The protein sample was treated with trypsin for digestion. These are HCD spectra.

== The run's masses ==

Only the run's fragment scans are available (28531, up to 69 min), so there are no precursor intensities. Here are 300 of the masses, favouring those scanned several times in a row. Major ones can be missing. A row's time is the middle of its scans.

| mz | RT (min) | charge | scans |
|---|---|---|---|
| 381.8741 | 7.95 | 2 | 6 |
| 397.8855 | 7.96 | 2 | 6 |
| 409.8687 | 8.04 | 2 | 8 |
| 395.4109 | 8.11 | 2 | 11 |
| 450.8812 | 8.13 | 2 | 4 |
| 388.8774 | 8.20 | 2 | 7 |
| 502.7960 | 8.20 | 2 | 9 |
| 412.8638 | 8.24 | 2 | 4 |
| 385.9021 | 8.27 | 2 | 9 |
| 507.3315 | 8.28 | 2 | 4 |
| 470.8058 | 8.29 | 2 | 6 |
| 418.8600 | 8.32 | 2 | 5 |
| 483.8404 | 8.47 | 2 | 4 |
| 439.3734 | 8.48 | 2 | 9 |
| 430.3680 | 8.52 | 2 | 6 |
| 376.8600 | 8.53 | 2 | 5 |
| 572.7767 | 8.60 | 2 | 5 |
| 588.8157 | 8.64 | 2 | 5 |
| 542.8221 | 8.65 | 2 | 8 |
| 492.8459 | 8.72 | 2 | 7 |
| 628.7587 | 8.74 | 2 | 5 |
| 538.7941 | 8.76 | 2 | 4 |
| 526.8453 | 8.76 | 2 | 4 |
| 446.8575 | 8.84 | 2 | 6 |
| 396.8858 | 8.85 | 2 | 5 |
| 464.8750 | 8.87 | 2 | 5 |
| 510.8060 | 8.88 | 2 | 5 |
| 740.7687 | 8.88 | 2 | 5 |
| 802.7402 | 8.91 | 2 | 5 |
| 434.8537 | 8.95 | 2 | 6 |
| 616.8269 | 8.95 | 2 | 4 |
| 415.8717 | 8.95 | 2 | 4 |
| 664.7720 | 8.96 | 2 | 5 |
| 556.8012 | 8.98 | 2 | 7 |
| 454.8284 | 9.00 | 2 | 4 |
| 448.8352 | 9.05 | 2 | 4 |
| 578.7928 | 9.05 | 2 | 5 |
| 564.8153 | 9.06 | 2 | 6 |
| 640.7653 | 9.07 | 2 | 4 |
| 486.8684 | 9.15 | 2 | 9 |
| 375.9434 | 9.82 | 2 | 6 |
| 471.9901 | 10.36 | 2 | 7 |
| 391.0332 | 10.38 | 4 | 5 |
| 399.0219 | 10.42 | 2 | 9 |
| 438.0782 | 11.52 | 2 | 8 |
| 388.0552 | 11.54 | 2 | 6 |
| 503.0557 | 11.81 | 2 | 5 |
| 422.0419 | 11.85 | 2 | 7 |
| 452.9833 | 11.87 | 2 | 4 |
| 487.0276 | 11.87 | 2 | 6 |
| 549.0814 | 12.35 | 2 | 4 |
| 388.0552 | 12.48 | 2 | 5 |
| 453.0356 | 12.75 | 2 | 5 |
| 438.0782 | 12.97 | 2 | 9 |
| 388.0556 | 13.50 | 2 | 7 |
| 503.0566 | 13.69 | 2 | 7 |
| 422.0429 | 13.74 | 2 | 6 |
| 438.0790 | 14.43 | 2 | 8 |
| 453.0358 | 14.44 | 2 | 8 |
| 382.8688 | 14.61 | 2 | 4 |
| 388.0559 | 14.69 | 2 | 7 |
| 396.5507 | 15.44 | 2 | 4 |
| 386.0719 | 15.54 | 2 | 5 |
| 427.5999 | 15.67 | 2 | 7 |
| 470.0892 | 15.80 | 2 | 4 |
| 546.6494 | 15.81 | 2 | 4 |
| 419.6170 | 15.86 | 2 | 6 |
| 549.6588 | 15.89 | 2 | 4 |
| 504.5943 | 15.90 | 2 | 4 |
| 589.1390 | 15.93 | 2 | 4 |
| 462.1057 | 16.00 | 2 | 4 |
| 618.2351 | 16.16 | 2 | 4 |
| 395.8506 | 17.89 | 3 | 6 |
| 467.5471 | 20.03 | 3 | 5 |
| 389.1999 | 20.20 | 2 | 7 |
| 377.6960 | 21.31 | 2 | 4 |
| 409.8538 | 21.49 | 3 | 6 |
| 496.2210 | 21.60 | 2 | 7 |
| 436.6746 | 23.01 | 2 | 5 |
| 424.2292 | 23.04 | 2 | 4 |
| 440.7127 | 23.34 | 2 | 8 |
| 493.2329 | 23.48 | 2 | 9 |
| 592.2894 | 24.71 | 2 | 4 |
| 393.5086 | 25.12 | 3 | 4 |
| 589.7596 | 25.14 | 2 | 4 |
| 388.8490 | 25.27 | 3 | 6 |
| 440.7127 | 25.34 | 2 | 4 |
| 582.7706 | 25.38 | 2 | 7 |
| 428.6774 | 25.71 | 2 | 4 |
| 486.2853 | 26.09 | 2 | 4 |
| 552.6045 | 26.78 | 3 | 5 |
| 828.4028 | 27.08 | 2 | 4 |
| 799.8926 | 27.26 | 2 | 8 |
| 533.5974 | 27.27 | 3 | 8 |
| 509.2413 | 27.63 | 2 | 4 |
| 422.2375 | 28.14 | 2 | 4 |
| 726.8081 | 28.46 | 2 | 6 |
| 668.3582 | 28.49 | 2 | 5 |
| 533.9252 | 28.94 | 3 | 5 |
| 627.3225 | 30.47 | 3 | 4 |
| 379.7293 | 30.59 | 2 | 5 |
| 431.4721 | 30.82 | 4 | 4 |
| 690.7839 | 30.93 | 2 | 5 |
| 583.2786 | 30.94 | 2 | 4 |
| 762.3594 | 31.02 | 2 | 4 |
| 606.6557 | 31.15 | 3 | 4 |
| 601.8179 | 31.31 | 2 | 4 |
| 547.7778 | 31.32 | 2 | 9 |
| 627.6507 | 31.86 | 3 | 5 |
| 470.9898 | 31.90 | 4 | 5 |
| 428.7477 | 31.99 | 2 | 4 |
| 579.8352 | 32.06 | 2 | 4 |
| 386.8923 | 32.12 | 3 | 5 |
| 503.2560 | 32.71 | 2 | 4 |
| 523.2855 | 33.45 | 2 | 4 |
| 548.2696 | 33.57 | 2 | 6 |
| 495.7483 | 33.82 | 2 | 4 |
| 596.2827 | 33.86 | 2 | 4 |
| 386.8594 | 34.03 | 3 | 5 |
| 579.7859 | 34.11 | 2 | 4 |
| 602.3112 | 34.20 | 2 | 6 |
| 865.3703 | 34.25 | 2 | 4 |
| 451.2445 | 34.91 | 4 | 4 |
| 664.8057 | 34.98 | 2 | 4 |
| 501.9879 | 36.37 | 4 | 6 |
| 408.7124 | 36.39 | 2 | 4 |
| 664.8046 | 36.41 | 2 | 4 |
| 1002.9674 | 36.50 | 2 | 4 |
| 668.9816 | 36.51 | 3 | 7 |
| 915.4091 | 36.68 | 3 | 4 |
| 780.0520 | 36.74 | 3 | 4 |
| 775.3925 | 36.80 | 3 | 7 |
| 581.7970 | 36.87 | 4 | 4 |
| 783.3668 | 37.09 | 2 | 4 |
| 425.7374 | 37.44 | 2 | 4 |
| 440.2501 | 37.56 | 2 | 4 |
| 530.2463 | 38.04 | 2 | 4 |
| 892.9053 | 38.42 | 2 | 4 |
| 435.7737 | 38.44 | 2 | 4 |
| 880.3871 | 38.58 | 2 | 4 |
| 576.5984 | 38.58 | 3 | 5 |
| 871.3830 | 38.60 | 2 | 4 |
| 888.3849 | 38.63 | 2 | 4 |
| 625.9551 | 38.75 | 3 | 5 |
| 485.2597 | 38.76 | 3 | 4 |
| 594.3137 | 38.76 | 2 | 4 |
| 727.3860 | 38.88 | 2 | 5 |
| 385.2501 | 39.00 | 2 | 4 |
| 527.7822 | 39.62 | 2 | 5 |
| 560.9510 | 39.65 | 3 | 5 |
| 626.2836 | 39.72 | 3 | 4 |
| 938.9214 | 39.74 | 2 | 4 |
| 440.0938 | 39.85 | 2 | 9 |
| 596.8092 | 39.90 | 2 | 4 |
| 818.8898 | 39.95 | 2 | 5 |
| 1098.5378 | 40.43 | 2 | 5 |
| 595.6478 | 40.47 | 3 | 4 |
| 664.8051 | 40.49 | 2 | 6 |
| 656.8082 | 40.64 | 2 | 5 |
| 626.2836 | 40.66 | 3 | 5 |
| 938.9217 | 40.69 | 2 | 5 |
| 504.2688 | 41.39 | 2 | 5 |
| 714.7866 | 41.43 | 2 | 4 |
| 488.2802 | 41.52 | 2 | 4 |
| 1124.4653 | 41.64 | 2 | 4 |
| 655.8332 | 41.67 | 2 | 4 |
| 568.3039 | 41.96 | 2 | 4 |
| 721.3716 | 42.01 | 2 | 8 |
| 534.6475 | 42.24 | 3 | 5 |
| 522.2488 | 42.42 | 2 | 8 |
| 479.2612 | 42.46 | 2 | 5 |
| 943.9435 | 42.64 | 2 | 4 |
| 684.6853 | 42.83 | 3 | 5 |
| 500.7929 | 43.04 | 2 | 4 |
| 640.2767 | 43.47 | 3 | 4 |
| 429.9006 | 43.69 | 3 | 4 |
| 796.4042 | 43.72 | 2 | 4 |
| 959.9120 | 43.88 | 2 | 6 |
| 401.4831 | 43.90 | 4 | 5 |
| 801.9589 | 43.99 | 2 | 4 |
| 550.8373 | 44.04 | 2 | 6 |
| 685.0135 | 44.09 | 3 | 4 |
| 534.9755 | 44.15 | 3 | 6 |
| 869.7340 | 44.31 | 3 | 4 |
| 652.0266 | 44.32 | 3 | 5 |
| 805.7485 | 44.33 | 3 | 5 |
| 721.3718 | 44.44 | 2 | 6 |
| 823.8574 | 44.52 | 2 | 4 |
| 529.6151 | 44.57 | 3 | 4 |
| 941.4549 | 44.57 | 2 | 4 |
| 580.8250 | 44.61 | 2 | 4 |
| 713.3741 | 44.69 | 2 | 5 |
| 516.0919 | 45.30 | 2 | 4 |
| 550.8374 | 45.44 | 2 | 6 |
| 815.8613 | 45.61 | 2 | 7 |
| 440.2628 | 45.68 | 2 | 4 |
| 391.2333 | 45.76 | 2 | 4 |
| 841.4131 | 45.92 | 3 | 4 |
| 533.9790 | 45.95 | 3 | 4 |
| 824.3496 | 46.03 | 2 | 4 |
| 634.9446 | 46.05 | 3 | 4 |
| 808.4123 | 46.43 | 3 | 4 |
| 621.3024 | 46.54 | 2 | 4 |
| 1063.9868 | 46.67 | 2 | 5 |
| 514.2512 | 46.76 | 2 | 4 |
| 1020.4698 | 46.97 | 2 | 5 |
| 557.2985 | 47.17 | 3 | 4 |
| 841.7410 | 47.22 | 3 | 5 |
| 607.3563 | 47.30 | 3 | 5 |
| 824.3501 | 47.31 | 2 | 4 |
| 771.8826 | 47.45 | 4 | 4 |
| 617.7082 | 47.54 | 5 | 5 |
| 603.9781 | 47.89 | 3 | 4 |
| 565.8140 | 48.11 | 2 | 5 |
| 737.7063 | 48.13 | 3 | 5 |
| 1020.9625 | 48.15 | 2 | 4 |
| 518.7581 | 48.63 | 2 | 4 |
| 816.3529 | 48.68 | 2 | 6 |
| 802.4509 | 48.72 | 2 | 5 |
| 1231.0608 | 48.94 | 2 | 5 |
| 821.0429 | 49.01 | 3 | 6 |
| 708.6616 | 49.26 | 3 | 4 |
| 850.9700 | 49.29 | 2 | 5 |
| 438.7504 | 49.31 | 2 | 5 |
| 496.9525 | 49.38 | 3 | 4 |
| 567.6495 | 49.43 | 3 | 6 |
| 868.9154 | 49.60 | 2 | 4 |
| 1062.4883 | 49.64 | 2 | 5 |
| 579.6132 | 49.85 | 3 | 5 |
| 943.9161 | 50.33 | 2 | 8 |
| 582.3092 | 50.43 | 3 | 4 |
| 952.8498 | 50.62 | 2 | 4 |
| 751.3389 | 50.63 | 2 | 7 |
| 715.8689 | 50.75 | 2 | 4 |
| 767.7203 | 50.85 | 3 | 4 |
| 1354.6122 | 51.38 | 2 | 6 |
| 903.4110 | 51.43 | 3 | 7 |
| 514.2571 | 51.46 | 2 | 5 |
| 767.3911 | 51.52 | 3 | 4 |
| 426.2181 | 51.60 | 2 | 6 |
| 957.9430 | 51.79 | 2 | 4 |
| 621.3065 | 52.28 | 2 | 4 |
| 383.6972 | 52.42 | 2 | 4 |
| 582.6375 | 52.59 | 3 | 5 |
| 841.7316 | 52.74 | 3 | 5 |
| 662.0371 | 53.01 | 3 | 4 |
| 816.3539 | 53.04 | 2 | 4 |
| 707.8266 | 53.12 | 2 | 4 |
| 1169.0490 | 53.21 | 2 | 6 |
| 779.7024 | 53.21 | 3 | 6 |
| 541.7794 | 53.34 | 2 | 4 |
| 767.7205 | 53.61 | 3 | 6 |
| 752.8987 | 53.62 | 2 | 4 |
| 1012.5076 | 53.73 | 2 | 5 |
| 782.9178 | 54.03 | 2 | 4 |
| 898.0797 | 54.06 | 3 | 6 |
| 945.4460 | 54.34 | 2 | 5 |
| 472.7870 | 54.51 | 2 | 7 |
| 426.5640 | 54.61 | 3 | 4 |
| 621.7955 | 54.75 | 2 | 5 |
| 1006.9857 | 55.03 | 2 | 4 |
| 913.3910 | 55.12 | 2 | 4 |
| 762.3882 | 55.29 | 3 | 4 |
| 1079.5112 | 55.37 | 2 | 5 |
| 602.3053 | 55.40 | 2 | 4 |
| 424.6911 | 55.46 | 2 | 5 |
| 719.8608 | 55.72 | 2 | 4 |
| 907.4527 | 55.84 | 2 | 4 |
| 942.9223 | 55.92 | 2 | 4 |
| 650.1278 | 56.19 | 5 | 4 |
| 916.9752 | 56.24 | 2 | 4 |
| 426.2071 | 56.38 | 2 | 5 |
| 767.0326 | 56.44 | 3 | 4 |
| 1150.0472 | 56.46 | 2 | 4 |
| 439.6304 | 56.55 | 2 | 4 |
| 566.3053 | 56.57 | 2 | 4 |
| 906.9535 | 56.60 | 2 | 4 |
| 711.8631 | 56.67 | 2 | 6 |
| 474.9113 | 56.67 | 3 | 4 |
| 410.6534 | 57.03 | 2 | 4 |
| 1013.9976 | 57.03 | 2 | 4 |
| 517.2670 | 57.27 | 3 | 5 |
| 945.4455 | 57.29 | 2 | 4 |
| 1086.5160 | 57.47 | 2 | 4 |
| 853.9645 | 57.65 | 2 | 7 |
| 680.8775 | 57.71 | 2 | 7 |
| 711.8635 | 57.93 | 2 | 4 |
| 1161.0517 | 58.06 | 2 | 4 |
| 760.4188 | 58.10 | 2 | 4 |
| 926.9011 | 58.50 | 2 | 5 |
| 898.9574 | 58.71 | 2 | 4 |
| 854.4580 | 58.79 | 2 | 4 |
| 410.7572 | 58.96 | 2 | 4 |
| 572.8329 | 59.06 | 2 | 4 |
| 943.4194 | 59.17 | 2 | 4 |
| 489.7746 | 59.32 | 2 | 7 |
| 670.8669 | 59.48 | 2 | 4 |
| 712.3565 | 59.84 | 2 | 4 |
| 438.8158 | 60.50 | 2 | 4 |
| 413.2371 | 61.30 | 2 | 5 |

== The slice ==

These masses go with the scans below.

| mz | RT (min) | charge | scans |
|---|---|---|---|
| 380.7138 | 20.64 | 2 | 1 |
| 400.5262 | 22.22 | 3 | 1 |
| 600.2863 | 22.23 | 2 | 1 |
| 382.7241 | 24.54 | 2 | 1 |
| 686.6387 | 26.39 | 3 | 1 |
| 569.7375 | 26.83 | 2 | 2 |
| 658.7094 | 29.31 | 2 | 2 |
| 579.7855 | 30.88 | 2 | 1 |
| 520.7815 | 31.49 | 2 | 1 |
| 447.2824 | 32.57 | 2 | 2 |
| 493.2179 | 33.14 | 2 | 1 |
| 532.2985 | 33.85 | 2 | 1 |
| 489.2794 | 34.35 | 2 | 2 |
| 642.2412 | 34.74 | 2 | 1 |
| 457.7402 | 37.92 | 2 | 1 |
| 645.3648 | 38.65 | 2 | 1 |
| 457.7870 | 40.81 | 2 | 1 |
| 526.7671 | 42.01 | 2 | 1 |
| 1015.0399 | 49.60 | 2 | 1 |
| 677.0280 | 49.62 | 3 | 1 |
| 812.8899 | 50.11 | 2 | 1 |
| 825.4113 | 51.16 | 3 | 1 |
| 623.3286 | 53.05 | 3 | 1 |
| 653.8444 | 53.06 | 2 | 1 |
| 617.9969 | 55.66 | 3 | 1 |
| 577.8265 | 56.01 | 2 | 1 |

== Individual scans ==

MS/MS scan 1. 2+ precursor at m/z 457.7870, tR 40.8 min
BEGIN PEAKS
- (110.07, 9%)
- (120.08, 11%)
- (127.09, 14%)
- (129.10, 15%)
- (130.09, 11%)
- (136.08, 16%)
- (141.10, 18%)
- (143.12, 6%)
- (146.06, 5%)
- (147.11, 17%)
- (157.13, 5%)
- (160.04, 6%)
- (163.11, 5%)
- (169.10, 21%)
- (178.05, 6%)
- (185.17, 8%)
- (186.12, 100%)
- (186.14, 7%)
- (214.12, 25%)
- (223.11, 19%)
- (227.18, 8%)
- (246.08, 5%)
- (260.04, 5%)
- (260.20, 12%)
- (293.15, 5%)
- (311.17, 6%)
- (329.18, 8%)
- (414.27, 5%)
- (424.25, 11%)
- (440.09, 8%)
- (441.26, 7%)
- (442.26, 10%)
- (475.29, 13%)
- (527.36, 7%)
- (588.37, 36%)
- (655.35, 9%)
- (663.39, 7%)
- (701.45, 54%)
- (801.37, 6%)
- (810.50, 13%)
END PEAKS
Fragment ions: 129.10 = y1-H2O, 130.09 = y1-NH3, 147.11 = y1, 186.12 = a2, 214.12 = b2, 227.18 = internal IL, 260.20 = y2, 311.17 = internal LNT-H2O, 329.18 = internal LNT, 442.26 = internal ILNT, 475.29 = y4, 588.37 = y5, 701.45 = y6
Call: NVILNTIK (prob. 0.90)

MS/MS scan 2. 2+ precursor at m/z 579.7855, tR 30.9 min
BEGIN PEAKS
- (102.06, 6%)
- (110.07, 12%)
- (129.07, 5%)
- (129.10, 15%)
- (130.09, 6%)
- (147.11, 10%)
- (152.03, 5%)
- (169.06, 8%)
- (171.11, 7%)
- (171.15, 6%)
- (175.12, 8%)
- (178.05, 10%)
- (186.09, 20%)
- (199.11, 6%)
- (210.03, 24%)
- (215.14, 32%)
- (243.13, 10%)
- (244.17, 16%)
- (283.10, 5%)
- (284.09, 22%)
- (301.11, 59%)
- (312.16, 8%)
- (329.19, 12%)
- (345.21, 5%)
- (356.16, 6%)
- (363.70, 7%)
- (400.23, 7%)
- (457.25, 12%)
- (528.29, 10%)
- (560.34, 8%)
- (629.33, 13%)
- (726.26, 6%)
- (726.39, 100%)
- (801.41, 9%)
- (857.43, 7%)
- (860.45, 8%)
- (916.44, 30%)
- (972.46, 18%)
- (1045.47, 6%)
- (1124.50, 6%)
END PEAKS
Fragment ions: 102.06 = immonium E, 129.07 = internal GA, 129.10 = y1-H2O, 130.09 = y1-NH3, 147.11 = y1, 171.11 = internal TP-CO, 186.09 = internal AN, 199.11 = internal TP, 215.14 = a2, 243.13 = b2, 244.17 = y2, 301.11 = internal AND, 345.21 = y3, 801.41 = y8, 916.44 = y9
Call: LEDGANDVTPK (prob. 0.99)

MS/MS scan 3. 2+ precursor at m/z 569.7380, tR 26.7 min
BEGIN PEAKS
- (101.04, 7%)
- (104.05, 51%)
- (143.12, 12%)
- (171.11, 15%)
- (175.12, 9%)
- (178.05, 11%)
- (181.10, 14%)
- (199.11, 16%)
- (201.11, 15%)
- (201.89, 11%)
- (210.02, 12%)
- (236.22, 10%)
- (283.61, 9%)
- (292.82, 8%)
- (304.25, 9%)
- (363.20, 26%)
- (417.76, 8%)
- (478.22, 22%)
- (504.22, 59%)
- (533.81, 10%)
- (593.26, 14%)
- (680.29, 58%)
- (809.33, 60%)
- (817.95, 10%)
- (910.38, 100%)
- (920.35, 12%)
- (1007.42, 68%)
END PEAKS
Fragment ions: 104.05 = immonium M, 171.11 = internal PT-CO, 175.12 = y1, 181.10 = internal PT-H2O, 199.11 = internal PT, 201.11 = a2, 363.20 = y3, 478.22 = y4, 504.22 = y9^2, 593.26 = y5, 680.29 = y6, 809.33 = y7, 910.38 = y8, 1007.42 = y9
Call: MPTESDDSTR (prob. 0.99)

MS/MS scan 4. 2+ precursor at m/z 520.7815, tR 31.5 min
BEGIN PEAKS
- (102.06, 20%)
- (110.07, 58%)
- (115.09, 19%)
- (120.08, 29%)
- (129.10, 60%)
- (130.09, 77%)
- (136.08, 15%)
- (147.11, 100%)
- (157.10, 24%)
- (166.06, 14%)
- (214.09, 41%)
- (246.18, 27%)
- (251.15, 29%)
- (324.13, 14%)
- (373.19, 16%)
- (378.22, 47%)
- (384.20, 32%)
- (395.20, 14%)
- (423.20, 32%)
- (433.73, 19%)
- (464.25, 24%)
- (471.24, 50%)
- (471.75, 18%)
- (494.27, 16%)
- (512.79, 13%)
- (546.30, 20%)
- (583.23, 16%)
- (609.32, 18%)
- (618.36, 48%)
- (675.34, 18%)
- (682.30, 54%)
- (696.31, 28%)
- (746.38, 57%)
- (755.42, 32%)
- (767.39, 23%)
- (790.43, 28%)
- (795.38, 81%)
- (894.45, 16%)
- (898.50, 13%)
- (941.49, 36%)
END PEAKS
Fragment ions: 102.06 = immonium E, 110.07 = immonium H, 129.10 = a2, 130.09 = y1-NH3, 147.11 = y1, 157.10 = b2, 246.18 = y2, 324.13 = internal GEH, 373.19 = internal VC[Carbamidomethyl]L, 378.22 = y6^2, 395.20 = a4, 423.20 = b4, 433.73 = y7-H2O^2, 618.36 = y5, 682.30 = b6, 755.42 = y6, 767.39 = a7, 795.38 = b7, 894.45 = b8, 941.49 = y8
Call: VGEHVC[Carbamidomethyl]LVK (prob. 0.98)

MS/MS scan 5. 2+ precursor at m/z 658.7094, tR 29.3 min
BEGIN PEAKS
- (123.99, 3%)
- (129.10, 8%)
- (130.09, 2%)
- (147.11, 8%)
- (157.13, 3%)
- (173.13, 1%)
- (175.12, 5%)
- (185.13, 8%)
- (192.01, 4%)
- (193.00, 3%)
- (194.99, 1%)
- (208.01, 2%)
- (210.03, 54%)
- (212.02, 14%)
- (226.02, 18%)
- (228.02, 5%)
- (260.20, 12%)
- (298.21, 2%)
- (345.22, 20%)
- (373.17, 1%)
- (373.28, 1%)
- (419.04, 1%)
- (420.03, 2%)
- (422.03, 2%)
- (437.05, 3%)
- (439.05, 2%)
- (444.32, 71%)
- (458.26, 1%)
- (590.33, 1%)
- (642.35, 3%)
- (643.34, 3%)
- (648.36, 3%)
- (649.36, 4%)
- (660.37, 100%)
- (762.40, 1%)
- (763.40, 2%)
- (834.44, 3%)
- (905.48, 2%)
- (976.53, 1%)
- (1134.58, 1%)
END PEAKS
Fragment ions: -
Call: unassigned

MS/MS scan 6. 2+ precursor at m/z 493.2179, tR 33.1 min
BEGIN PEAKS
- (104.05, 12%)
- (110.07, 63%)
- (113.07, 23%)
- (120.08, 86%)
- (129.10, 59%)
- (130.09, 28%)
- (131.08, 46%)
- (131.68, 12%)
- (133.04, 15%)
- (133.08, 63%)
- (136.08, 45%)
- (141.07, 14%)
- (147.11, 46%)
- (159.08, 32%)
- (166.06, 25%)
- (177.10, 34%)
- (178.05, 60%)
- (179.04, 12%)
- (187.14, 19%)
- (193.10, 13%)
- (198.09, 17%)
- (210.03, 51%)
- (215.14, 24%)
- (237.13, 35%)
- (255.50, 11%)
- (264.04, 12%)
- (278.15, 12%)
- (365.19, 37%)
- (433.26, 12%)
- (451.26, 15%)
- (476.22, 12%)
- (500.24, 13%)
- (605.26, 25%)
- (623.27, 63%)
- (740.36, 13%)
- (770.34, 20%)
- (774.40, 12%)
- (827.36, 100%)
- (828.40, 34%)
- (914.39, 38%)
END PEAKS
Fragment ions: 104.05 = immonium M, 120.08 = immonium F, 129.10 = y1-H2O, 130.09 = y1-NH3, 131.08 = a2, 141.07 = b2-H2O, 147.11 = y1, 159.08 = b2, 198.09 = b3-H2O, 278.15 = y2, 365.19 = y3, 476.22 = y4-H2O, 605.26 = y5-H2O, 623.27 = y5, 770.34 = y6, 827.36 = y7, 914.39 = y8
Call: ASGFEESMK (prob. 0.99)

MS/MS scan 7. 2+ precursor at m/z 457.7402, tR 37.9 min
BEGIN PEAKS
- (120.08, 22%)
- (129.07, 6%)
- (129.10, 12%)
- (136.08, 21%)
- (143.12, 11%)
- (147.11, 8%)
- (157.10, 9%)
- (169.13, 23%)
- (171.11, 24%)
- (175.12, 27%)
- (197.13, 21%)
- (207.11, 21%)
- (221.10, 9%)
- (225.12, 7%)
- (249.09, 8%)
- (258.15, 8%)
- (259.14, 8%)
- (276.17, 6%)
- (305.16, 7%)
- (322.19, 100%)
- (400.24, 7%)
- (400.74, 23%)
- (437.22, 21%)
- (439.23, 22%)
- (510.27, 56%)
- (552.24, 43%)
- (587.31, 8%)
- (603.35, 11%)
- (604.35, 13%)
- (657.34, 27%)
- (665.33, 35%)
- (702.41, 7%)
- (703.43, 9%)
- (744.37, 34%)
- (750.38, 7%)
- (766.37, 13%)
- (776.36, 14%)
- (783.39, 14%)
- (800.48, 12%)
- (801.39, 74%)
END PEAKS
Fragment ions: 120.08 = immonium F, 136.08 = immonium Y, 143.12 = a2, 171.11 = b2, 175.12 = y1, 258.15 = b3, 259.14 = y2-NH3, 276.17 = y2, 439.23 = y3, 510.27 = y4, 657.34 = y5, 744.37 = y6, 783.39 = y7-H2O, 801.39 = y7
Call: LGSFAYTR (prob. 0.99)

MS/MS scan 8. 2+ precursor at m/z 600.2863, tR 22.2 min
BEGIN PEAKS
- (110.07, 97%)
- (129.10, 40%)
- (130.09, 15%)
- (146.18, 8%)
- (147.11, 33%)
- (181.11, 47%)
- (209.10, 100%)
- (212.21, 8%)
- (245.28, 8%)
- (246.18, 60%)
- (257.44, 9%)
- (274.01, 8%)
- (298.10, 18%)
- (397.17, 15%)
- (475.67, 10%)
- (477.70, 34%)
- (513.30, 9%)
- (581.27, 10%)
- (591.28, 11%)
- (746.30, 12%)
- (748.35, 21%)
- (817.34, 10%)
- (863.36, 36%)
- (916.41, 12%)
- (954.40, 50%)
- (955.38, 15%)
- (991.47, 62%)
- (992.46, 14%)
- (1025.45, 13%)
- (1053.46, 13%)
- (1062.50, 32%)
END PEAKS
Fragment ions: 110.07 = immonium H, 129.10 = y1-H2O, 130.09 = y1-NH3, 147.11 = y1, 181.11 = a2, 209.10 = b2, 246.18 = y2, 477.70 = b9^2, 581.27 = b5, 591.28 = parent-H2O^2, 748.35 = y7, 863.36 = y8, 954.40 = b9, 991.47 = y9, 1053.46 = b10, 1062.50 = y10
Call: HAKDESGNDVK (prob. 0.99)

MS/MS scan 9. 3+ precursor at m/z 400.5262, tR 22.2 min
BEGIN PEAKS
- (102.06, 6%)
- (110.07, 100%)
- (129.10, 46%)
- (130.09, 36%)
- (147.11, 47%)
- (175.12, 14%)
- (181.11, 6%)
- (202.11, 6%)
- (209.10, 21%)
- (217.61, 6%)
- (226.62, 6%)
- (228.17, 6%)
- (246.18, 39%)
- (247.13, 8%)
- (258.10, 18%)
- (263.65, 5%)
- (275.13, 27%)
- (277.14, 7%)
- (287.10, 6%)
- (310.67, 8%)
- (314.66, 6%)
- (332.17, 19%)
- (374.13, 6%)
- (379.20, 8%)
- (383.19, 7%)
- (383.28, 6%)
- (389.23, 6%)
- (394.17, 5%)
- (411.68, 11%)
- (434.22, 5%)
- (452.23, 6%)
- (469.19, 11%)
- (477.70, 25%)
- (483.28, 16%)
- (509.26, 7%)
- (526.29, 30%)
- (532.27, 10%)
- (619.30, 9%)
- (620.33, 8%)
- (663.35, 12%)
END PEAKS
The same neutral mass as scan 8, in a different charge state and at about the same time. The peaks in common include scan 8's b2, b9^2, y1 and y2.
Fragment ions: 102.06 = immonium E, 110.07 = immonium H, 129.10 = y1-H2O, 130.09 = y1-NH3, 147.11 = y1, 181.11 = y3^2, 209.10 = b2, 217.61 = b4-H2O^2, 226.62 = b4^2, 228.17 = y2-H2O, 246.18 = y2, 287.10 = internal GND, 374.13 = internal SGND, 411.68 = b8-NH3^2, 434.22 = b4-H2O, 452.23 = b4, 469.19 = b9-NH3^2, 477.70 = b9^2, 532.27 = y5, 619.30 = y6
Call: HAKDESGNDVK (prob. 0.99)

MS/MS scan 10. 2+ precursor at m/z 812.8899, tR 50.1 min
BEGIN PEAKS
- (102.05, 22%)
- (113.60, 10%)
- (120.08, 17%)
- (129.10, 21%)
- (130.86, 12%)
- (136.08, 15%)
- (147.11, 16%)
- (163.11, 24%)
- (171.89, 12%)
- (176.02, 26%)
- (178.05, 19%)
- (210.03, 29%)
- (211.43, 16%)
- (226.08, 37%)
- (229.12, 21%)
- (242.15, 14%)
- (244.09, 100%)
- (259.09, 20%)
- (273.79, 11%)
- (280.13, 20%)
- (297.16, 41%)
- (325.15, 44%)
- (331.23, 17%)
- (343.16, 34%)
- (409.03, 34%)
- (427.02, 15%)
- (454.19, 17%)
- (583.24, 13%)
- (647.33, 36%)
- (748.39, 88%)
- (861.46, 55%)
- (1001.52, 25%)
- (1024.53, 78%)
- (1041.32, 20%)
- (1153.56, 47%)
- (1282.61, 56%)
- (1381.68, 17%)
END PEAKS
Fragment ions: 102.05 = a1, 129.10 = y1-H2O, 136.08 = immonium Y, 147.11 = y1, 226.08 = b2-H2O, 229.12 = internal VE, 244.09 = b2, 259.09 = internal EE, 325.15 = b3-H2O, 331.23 = y3, 343.16 = b3, 454.19 = b4-H2O, 583.24 = b5-H2O, 647.33 = y6, 748.39 = y7, 861.46 = y8, 1024.53 = y9, 1153.56 = y10, 1282.61 = y11, 1381.68 = y12
Call: ENVEEYLTSNDALK (prob. 0.99)

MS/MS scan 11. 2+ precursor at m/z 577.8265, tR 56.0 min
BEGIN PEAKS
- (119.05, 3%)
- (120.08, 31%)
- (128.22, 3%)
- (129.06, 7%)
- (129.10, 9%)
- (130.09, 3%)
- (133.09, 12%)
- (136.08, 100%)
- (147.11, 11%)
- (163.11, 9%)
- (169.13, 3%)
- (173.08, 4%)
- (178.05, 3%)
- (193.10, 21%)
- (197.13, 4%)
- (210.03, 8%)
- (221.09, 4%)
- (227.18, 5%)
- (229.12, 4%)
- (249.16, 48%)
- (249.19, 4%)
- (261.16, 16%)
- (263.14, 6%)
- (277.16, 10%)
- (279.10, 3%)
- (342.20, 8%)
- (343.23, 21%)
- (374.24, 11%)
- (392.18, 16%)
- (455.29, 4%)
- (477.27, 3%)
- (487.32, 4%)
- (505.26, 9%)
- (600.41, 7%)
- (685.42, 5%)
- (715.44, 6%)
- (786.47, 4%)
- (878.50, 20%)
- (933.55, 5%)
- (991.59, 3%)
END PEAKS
Fragment ions: 129.10 = y1-H2O, 130.09 = y1-NH3, 136.08 = immonium Y, 147.11 = y1, 227.18 = internal LL, 229.12 = internal DL, 249.16 = a2, 261.16 = y2, 277.16 = b2, 279.10 = internal YD, 342.20 = internal DLL, 374.24 = y3, 392.18 = internal LYD, 455.29 = internal DLLI, 487.32 = y4, 505.26 = internal LYDL, 600.41 = y5, 715.44 = y6, 878.50 = y7, 991.59 = y8
Call: YLYDLLINK (prob. 0.99)

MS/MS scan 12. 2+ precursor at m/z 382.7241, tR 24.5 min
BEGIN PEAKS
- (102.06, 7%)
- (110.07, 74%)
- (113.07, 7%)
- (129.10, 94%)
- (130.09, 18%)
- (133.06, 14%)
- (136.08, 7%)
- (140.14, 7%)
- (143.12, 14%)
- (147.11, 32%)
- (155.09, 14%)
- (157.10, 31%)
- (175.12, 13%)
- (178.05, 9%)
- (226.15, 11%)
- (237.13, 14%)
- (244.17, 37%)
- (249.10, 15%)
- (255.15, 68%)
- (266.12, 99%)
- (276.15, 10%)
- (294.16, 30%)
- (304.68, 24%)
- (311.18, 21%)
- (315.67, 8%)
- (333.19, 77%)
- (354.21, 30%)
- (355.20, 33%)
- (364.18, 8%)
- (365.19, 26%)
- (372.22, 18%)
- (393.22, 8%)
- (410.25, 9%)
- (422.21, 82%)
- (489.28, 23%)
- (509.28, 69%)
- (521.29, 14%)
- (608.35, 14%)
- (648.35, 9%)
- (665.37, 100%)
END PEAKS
Fragment ions: 110.07 = immonium H, 129.10 = a2, 130.09 = y1-NH3, 147.11 = y1, 157.10 = b2, 226.15 = y2-H2O, 237.13 = internal VH, 244.17 = y2, 255.15 = y4^2, 266.12 = internal HQ, 294.16 = internal GVH, 304.68 = y5^2, 333.19 = y6^2, 354.21 = y3-H2O, 355.20 = y3-NH3, 372.22 = y3, 393.22 = b4, 422.21 = internal GVHQ, 509.28 = y4, 608.35 = y5, 648.35 = y6-NH3, 665.37 = y6
Call: VGVHQPK (prob. 0.99)

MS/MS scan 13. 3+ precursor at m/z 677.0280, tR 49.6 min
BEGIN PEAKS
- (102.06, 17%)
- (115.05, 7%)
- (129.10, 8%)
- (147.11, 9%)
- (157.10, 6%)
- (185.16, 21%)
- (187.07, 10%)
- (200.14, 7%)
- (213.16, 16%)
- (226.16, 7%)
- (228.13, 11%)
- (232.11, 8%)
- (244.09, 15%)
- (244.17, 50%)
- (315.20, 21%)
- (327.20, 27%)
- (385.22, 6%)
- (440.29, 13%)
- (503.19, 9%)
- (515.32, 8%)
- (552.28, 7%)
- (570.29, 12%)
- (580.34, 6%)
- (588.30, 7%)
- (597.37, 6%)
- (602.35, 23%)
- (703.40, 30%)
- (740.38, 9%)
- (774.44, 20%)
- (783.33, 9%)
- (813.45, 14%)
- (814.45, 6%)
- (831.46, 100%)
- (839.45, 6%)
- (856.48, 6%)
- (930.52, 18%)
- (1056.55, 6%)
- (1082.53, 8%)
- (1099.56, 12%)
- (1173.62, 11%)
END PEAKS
Fragment ions: 102.06 = immonium E, 115.05 = internal GG, 129.10 = y1-H2O, 147.11 = y1, 157.10 = internal VG, 185.16 = a2, 187.07 = internal GE, 200.14 = internal NL-CO, 213.16 = b2, 226.16 = y2-H2O, 228.13 = internal NL, 244.09 = internal GGE, 244.17 = y2, 315.20 = y3, 327.20 = b3, 440.29 = b4, 515.32 = y5, 580.34 = b5-NH3, 597.37 = b5, 602.35 = y6, 703.40 = y7, 740.38 = b6-NH3, 774.44 = y8, 831.46 = y9, 839.45 = b7-NH3, 930.52 = y10, 1082.53 = b10-NH3, 1099.56 = b10, 1173.62 = y13
Call: IVNLR[Deamidated]C[Carbamidomethyl]VGGEVGATSSLAPK (prob. 0.90)

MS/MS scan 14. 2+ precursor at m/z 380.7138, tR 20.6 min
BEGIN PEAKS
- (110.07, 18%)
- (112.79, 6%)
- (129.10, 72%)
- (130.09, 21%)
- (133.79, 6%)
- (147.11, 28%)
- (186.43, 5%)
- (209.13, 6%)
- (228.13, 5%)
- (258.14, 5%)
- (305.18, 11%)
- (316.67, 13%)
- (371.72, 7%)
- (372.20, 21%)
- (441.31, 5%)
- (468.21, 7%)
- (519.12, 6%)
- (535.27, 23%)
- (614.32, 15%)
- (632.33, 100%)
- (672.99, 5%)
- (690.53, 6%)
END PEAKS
Fragment ions: 129.10 = y1-H2O, 130.09 = y1-NH3, 147.11 = y1, 209.13 = b2-NH3, 305.18 = y3, 316.67 = y6^2, 372.20 = parent-NH3^2, 535.27 = y5, 614.32 = b6, 632.33 = y6
Call: KPTESAK (prob. 0.75)

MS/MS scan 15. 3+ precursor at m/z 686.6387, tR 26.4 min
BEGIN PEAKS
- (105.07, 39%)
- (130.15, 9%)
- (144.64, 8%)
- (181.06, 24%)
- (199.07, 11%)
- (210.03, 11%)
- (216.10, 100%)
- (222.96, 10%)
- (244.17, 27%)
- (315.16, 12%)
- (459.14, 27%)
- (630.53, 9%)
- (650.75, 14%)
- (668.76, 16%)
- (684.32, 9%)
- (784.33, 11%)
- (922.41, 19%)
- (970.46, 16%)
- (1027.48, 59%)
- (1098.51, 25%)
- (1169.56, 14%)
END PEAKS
Fragment ions: 199.07 = b2-NH3, 216.10 = b2, 244.17 = y2, 315.16 = b3, 684.32 = y15-H2O^2, 970.46 = y10, 1027.48 = y11, 1098.51 = y12, 1169.56 = y13
Call: SQVENDESAAGGGSETHSAPK (prob. 0.90)

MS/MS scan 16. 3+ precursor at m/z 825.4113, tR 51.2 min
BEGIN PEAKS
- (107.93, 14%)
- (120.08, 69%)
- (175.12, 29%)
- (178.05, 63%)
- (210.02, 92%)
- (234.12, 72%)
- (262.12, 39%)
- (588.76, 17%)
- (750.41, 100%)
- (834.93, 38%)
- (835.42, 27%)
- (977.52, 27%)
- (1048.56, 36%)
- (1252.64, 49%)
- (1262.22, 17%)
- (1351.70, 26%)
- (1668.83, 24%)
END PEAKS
Fragment ions: 120.08 = immonium F, 175.12 = y1, 234.12 = a2, 262.12 = b2, 750.41 = y6, 834.93 = y15^2, 977.52 = y8, 1048.56 = y9, 1252.64 = y11, 1351.70 = y12, 1668.83 = y15
Call: NFSNLETPGYVGFANLPNQVHR (prob. 0.90)

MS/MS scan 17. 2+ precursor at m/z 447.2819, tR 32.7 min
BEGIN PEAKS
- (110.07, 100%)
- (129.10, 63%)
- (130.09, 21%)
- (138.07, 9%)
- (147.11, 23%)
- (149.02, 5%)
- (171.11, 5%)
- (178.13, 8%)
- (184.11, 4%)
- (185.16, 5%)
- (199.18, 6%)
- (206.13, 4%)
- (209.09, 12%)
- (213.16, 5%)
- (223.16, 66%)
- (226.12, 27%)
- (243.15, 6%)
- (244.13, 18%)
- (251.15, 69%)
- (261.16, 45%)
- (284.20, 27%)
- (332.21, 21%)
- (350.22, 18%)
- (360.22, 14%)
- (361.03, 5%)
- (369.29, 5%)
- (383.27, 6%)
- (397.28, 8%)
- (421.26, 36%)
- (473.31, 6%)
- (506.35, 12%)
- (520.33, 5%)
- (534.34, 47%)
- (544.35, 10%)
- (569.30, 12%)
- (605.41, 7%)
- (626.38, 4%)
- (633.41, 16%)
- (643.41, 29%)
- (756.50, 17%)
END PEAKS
Fragment ions: 110.07 = immonium H, 129.10 = y1-H2O, 130.09 = y1-NH3, 147.11 = y1, 171.11 = internal VA, 185.16 = internal LV-CO, 213.16 = internal LV, 223.16 = a2, 243.15 = y2-H2O, 244.13 = y2-NH3, 251.15 = b2, 261.16 = y2, 284.20 = internal LVA, 332.21 = b3-H2O, 350.22 = b3, 360.22 = y3, 383.27 = internal VALV, 397.28 = internal LVAL, 421.26 = b4, 473.31 = y4, 506.35 = a5, 534.34 = b5, 544.35 = y5, 605.41 = a6, 626.38 = y6-NH3, 633.41 = b6, 643.41 = y6, 756.50 = y7
Call: HLVALVNK (prob. 0.99)

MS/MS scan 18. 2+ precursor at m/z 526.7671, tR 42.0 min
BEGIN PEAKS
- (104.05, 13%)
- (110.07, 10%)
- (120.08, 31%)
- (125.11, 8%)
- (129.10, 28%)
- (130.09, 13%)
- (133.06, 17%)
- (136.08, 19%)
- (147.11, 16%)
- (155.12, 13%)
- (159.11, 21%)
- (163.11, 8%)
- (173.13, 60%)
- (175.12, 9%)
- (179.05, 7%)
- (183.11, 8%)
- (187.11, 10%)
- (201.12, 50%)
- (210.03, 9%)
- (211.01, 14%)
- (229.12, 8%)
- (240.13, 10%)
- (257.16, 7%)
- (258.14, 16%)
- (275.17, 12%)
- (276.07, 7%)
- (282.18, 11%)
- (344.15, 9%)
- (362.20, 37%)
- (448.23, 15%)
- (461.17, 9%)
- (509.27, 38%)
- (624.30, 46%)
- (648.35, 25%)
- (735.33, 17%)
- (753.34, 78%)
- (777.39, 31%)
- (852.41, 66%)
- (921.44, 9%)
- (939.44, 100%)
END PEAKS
Fragment ions: 120.08 = immonium F, 129.10 = y1-H2O, 130.09 = y1-NH3, 147.11 = y1, 159.11 = internal SV-CO, 173.13 = a2, 183.11 = b2-H2O, 187.11 = internal SV, 201.12 = b2, 229.12 = internal VE, 257.16 = y2-H2O, 258.14 = y2-NH3, 275.17 = y2, 282.18 = b3-H2O, 344.15 = internal VED, 362.20 = y3, 509.27 = y4, 624.30 = y5, 735.33 = y6-H2O, 753.34 = y6, 852.41 = y7, 921.44 = y8-H2O, 939.44 = y8
Call: LSVEDFSQK (prob. 0.99)

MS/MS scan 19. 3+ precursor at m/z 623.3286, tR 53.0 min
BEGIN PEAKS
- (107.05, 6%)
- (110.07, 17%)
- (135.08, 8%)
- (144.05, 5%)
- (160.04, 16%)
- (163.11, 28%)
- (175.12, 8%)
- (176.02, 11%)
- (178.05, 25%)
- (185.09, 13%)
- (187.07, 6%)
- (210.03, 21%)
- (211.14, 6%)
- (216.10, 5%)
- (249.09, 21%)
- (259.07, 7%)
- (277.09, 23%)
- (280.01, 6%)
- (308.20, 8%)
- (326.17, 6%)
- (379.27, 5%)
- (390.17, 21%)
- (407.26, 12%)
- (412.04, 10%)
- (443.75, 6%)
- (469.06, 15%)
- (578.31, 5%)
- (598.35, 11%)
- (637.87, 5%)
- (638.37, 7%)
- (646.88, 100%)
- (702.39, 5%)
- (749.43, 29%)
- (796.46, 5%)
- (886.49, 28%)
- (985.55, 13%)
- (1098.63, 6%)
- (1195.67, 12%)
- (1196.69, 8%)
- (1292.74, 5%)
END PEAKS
Fragment ions: 110.07 = immonium H, 175.12 = y1, 187.07 = internal GE, 211.14 = internal PL, 249.09 = a2, 259.07 = b2-H2O, 277.09 = b2, 308.20 = internal PPL, 326.17 = b3-CH4SO, 390.17 = b3, 407.26 = internal PPLV, 443.75 = y8^2, 598.35 = y11^2, 637.87 = y12-H2O^2, 638.37 = y12-NH3^2, 646.88 = y12^2, 702.39 = y13-H2O^2, 749.43 = y7, 796.46 = y15^2, 886.49 = y8, 985.55 = y9, 1098.63 = y10, 1292.74 = y12
Call: M[Oxidation]ELGEPPLVHTAAAIFR (prob. 0.99)

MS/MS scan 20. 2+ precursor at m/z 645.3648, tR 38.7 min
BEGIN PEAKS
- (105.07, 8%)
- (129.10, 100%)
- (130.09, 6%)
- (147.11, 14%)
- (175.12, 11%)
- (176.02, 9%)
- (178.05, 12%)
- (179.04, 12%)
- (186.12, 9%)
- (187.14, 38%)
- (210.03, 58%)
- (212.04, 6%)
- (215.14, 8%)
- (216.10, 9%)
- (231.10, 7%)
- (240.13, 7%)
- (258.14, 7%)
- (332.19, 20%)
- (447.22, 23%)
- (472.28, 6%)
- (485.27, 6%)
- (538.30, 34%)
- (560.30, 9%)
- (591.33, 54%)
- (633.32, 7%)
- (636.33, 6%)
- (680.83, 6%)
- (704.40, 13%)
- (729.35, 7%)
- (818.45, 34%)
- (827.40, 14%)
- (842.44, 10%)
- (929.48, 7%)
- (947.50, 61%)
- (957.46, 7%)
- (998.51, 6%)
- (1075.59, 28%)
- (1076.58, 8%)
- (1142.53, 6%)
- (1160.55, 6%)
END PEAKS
Fragment ions: 175.12 = y1, 187.14 = a2, 215.14 = b2, 240.13 = internal KE-H2O, 258.14 = internal KE, 472.28 = b4, 485.27 = internal LKEN, 538.30 = y9^2, 591.33 = y5, 704.40 = y6, 818.45 = y7, 929.48 = y8-H2O, 947.50 = y8, 1075.59 = y9
Call: TLKENLPTAFR (prob. 0.99)

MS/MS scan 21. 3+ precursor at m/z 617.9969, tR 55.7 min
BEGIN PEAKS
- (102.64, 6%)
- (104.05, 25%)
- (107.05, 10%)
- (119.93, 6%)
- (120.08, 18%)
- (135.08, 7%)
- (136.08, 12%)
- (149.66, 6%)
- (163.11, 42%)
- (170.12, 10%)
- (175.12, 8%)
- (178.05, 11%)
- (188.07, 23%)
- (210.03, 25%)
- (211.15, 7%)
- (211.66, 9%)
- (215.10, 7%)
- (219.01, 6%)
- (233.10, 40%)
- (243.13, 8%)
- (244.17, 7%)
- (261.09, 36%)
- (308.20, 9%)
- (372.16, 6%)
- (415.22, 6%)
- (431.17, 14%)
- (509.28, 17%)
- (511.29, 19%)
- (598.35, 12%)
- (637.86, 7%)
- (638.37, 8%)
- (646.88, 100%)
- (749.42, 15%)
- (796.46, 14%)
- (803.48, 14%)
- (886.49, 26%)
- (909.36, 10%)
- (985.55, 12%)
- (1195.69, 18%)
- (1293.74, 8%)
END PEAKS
Compared with scan 19, this peptide measures about 16.00 Da lighter. Shared peaks include scan 19's y1, y7, y8, y9, y11^2, y12^2 and y15^2. Moved by the same mass: scan 19's b2 to 261.09.
Fragment ions: 104.05 = immonium M, 120.08 = immonium F, 175.12 = y1, 211.15 = internal PL, 233.10 = a2, 243.13 = internal EL, 261.09 = b2, 598.35 = y11^2, 637.86 = y12-H2O^2, 638.37 = y12-NH3^2, 646.88 = y12^2, 749.42 = y7, 796.46 = y15^2, 886.49 = y8, 985.55 = y9, 1195.69 = y11
Call: MELGEPPLVHTAAAIFR (prob. 0.90)

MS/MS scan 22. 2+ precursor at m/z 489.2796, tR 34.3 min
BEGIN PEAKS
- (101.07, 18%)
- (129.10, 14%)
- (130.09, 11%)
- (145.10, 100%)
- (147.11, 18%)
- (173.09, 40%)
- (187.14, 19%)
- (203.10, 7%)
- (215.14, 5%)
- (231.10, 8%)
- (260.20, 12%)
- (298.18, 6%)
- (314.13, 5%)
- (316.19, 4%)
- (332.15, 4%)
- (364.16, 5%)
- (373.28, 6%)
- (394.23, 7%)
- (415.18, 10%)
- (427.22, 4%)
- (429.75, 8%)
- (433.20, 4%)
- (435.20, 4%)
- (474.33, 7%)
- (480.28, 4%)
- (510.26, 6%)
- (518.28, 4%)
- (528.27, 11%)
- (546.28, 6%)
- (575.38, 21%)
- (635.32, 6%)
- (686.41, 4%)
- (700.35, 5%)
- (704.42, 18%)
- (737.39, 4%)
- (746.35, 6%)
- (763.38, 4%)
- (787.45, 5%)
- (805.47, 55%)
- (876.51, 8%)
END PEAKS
Fragment ions: 129.10 = y1-H2O, 130.09 = y1-NH3, 145.10 = a2, 147.11 = y1, 173.09 = b2, 187.14 = internal TL-CO, 203.10 = internal TT, 215.14 = internal TL, 231.10 = internal TE, 260.20 = y2, 298.18 = internal TTL-H2O, 314.13 = internal TET-H2O, 316.19 = internal TTL, 332.15 = internal TET, 373.28 = y3, 394.23 = y7-H2O^2, 429.75 = y8-H2O^2, 433.20 = internal TETT, 474.33 = y4, 480.28 = parent-H2O^2, 575.38 = y5, 686.41 = y6-H2O, 700.35 = b7-H2O, 704.42 = y6, 787.45 = y7-H2O, 805.47 = y7, 876.51 = y8
Call: TATETTLIK (prob. 0.99)

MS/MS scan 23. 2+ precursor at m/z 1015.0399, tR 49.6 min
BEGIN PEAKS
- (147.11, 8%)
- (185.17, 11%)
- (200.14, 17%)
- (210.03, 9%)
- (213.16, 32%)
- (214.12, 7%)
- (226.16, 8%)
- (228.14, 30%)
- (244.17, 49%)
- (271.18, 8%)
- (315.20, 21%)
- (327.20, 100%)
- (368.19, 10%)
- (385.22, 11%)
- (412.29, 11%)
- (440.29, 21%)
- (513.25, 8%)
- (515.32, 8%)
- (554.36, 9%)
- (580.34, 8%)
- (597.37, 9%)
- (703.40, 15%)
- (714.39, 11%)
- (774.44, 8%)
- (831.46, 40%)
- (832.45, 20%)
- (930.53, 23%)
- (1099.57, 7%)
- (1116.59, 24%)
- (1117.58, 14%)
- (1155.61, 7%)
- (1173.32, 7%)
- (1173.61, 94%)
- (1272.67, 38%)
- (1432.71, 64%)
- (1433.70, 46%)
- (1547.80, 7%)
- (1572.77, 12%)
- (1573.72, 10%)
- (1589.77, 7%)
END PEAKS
The same neutral mass as scan 13, in a different charge state and at about the same time. The peaks in common include scan 13's y2, y3, y5, y7, y8, y9, y10 and y13.
Fragment ions: 147.11 = y1, 185.17 = a2, 200.14 = internal NL-CO, 213.16 = b2, 214.12 = internal VN, 226.16 = y2-H2O, 228.14 = internal NL, 244.17 = y2, 271.18 = internal LR[Deamidated], 315.20 = y3, 327.20 = b3, 385.22 = internal NLR[Deamidated], 412.29 = a4, 440.29 = b4, 515.32 = y5, 580.34 = b5-NH3, 597.37 = b5, 703.40 = y7, 774.44 = y8, 831.46 = y9, 930.53 = y10, 1099.57 = b10, 1116.59 = y12, 1155.61 = y13-H2O, 1173.61 = y13, 1272.67 = y14, 1432.71 = y15, 1572.77 = y16-NH3, 1589.77 = y16
Call: IVNLR[Deamidated]C[Carbamidomethyl]VGGEVGATSSLAPK (prob. 0.90)

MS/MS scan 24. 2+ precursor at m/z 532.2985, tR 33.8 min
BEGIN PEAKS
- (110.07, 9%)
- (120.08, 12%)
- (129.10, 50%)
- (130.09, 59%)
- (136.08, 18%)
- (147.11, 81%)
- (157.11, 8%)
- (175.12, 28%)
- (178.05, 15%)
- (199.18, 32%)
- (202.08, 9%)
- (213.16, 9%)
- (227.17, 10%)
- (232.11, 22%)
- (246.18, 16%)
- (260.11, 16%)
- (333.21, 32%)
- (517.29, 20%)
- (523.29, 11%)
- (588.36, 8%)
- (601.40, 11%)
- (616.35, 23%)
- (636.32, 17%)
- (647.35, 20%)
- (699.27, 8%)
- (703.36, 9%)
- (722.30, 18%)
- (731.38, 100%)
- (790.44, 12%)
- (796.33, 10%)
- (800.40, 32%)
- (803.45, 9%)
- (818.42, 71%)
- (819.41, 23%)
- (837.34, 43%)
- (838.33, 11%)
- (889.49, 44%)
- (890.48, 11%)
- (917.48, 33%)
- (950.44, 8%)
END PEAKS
Fragment ions: 120.08 = immonium F, 129.10 = y1-H2O, 130.09 = y1-NH3, 147.11 = y1, 246.18 = y2, 333.21 = y3, 517.29 = b4, 523.29 = parent-H2O^2, 588.36 = a5, 616.35 = b5, 731.38 = b6, 800.40 = b7-H2O, 818.42 = b7, 889.49 = a8, 917.48 = b8
Call: RNVFVDSVK (prob. 0.99)

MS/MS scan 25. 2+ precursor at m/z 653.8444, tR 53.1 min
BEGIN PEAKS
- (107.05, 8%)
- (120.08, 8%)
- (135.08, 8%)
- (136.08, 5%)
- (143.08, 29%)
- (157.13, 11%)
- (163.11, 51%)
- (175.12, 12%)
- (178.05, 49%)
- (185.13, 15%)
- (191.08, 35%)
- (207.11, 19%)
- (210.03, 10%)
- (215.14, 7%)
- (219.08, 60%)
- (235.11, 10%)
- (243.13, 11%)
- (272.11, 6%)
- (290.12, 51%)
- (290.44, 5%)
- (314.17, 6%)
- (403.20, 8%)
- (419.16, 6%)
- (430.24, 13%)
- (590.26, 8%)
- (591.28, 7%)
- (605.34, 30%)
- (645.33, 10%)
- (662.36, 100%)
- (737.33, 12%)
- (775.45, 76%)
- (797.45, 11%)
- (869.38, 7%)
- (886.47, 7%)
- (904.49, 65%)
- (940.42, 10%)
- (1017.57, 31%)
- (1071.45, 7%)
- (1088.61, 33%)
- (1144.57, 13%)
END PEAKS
Fragment ions: 136.08 = immonium Y, 157.13 = internal AL-CO, 175.12 = y1, 185.13 = internal AL, 191.08 = a2, 215.14 = internal LE-CO, 219.08 = b2, 243.13 = internal LE, 272.11 = b3-H2O, 290.12 = b3, 314.17 = internal ALE, 403.20 = b4, 605.34 = y5, 645.33 = b6, 662.36 = y6, 775.45 = y7, 886.47 = y8-H2O, 904.49 = y8, 1017.57 = y9, 1088.61 = y10
Call: AM[Oxidation]ALELGPYGIR (prob. 0.80); or SMALELGPYGIR (prob. 0.10)
Different peptides fit this precursor.

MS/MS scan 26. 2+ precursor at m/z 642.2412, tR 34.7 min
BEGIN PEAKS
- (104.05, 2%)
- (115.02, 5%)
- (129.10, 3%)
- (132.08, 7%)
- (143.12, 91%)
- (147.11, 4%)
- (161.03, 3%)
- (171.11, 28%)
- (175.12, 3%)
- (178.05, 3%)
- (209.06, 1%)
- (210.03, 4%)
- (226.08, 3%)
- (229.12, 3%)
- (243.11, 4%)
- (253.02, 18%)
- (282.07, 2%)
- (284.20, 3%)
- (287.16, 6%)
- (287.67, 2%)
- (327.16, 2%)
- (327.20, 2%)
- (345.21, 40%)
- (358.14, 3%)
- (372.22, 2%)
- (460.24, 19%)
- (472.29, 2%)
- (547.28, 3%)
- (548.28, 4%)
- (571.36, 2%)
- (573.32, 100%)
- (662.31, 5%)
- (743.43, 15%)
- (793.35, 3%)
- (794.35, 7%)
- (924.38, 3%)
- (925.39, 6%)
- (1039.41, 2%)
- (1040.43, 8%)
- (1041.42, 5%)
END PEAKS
Fragment ions: -
Call: no peptide assigned

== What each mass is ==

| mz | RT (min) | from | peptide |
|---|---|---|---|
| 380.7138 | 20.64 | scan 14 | KPTESAK (uncertain) |
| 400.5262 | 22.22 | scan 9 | HAKDESGNDVK |
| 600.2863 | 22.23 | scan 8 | HAKDESGNDVK |
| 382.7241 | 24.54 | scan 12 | VGVHQPK |
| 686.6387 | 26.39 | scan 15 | SQVENDESAAGGGSETHSAPK |
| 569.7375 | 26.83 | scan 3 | MPTESDDSTR |
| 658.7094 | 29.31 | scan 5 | unlabelled |
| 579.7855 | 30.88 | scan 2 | LEDGANDVTPK |
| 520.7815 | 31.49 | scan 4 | VGEHVC[Carbamidomethyl]LVK |
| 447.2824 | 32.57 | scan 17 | HLVALVNK |
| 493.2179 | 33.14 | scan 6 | ASGFEESMK |
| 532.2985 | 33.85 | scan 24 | RNVFVDSVK |
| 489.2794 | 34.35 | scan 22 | TATETTLIK |
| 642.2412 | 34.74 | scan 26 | unlabelled |
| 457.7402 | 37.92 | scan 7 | LGSFAYTR |
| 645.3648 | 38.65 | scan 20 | TLKENLPTAFR |
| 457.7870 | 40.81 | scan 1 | NVILNTIK |
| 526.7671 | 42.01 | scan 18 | LSVEDFSQK |
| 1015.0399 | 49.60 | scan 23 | IVNLR[Deamidated]C[Carbamidomethyl]VGGEVGATSSLAPK |
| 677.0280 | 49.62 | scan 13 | IVNLR[Deamidated]C[Carbamidomethyl]VGGEVGATSSLAPK |
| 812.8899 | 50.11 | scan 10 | ENVEEYLTSNDALK |
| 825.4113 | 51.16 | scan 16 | NFSNLETPGYVGFANLPNQVHR |
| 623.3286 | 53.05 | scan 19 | M[Oxidation]ELGEPPLVHTAAAIFR |
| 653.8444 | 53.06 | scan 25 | AM[Oxidation]ALELGPYGIR (uncertain) |
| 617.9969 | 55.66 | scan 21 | MELGEPPLVHTAAAIFR |
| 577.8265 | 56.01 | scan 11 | YLYDLLINK |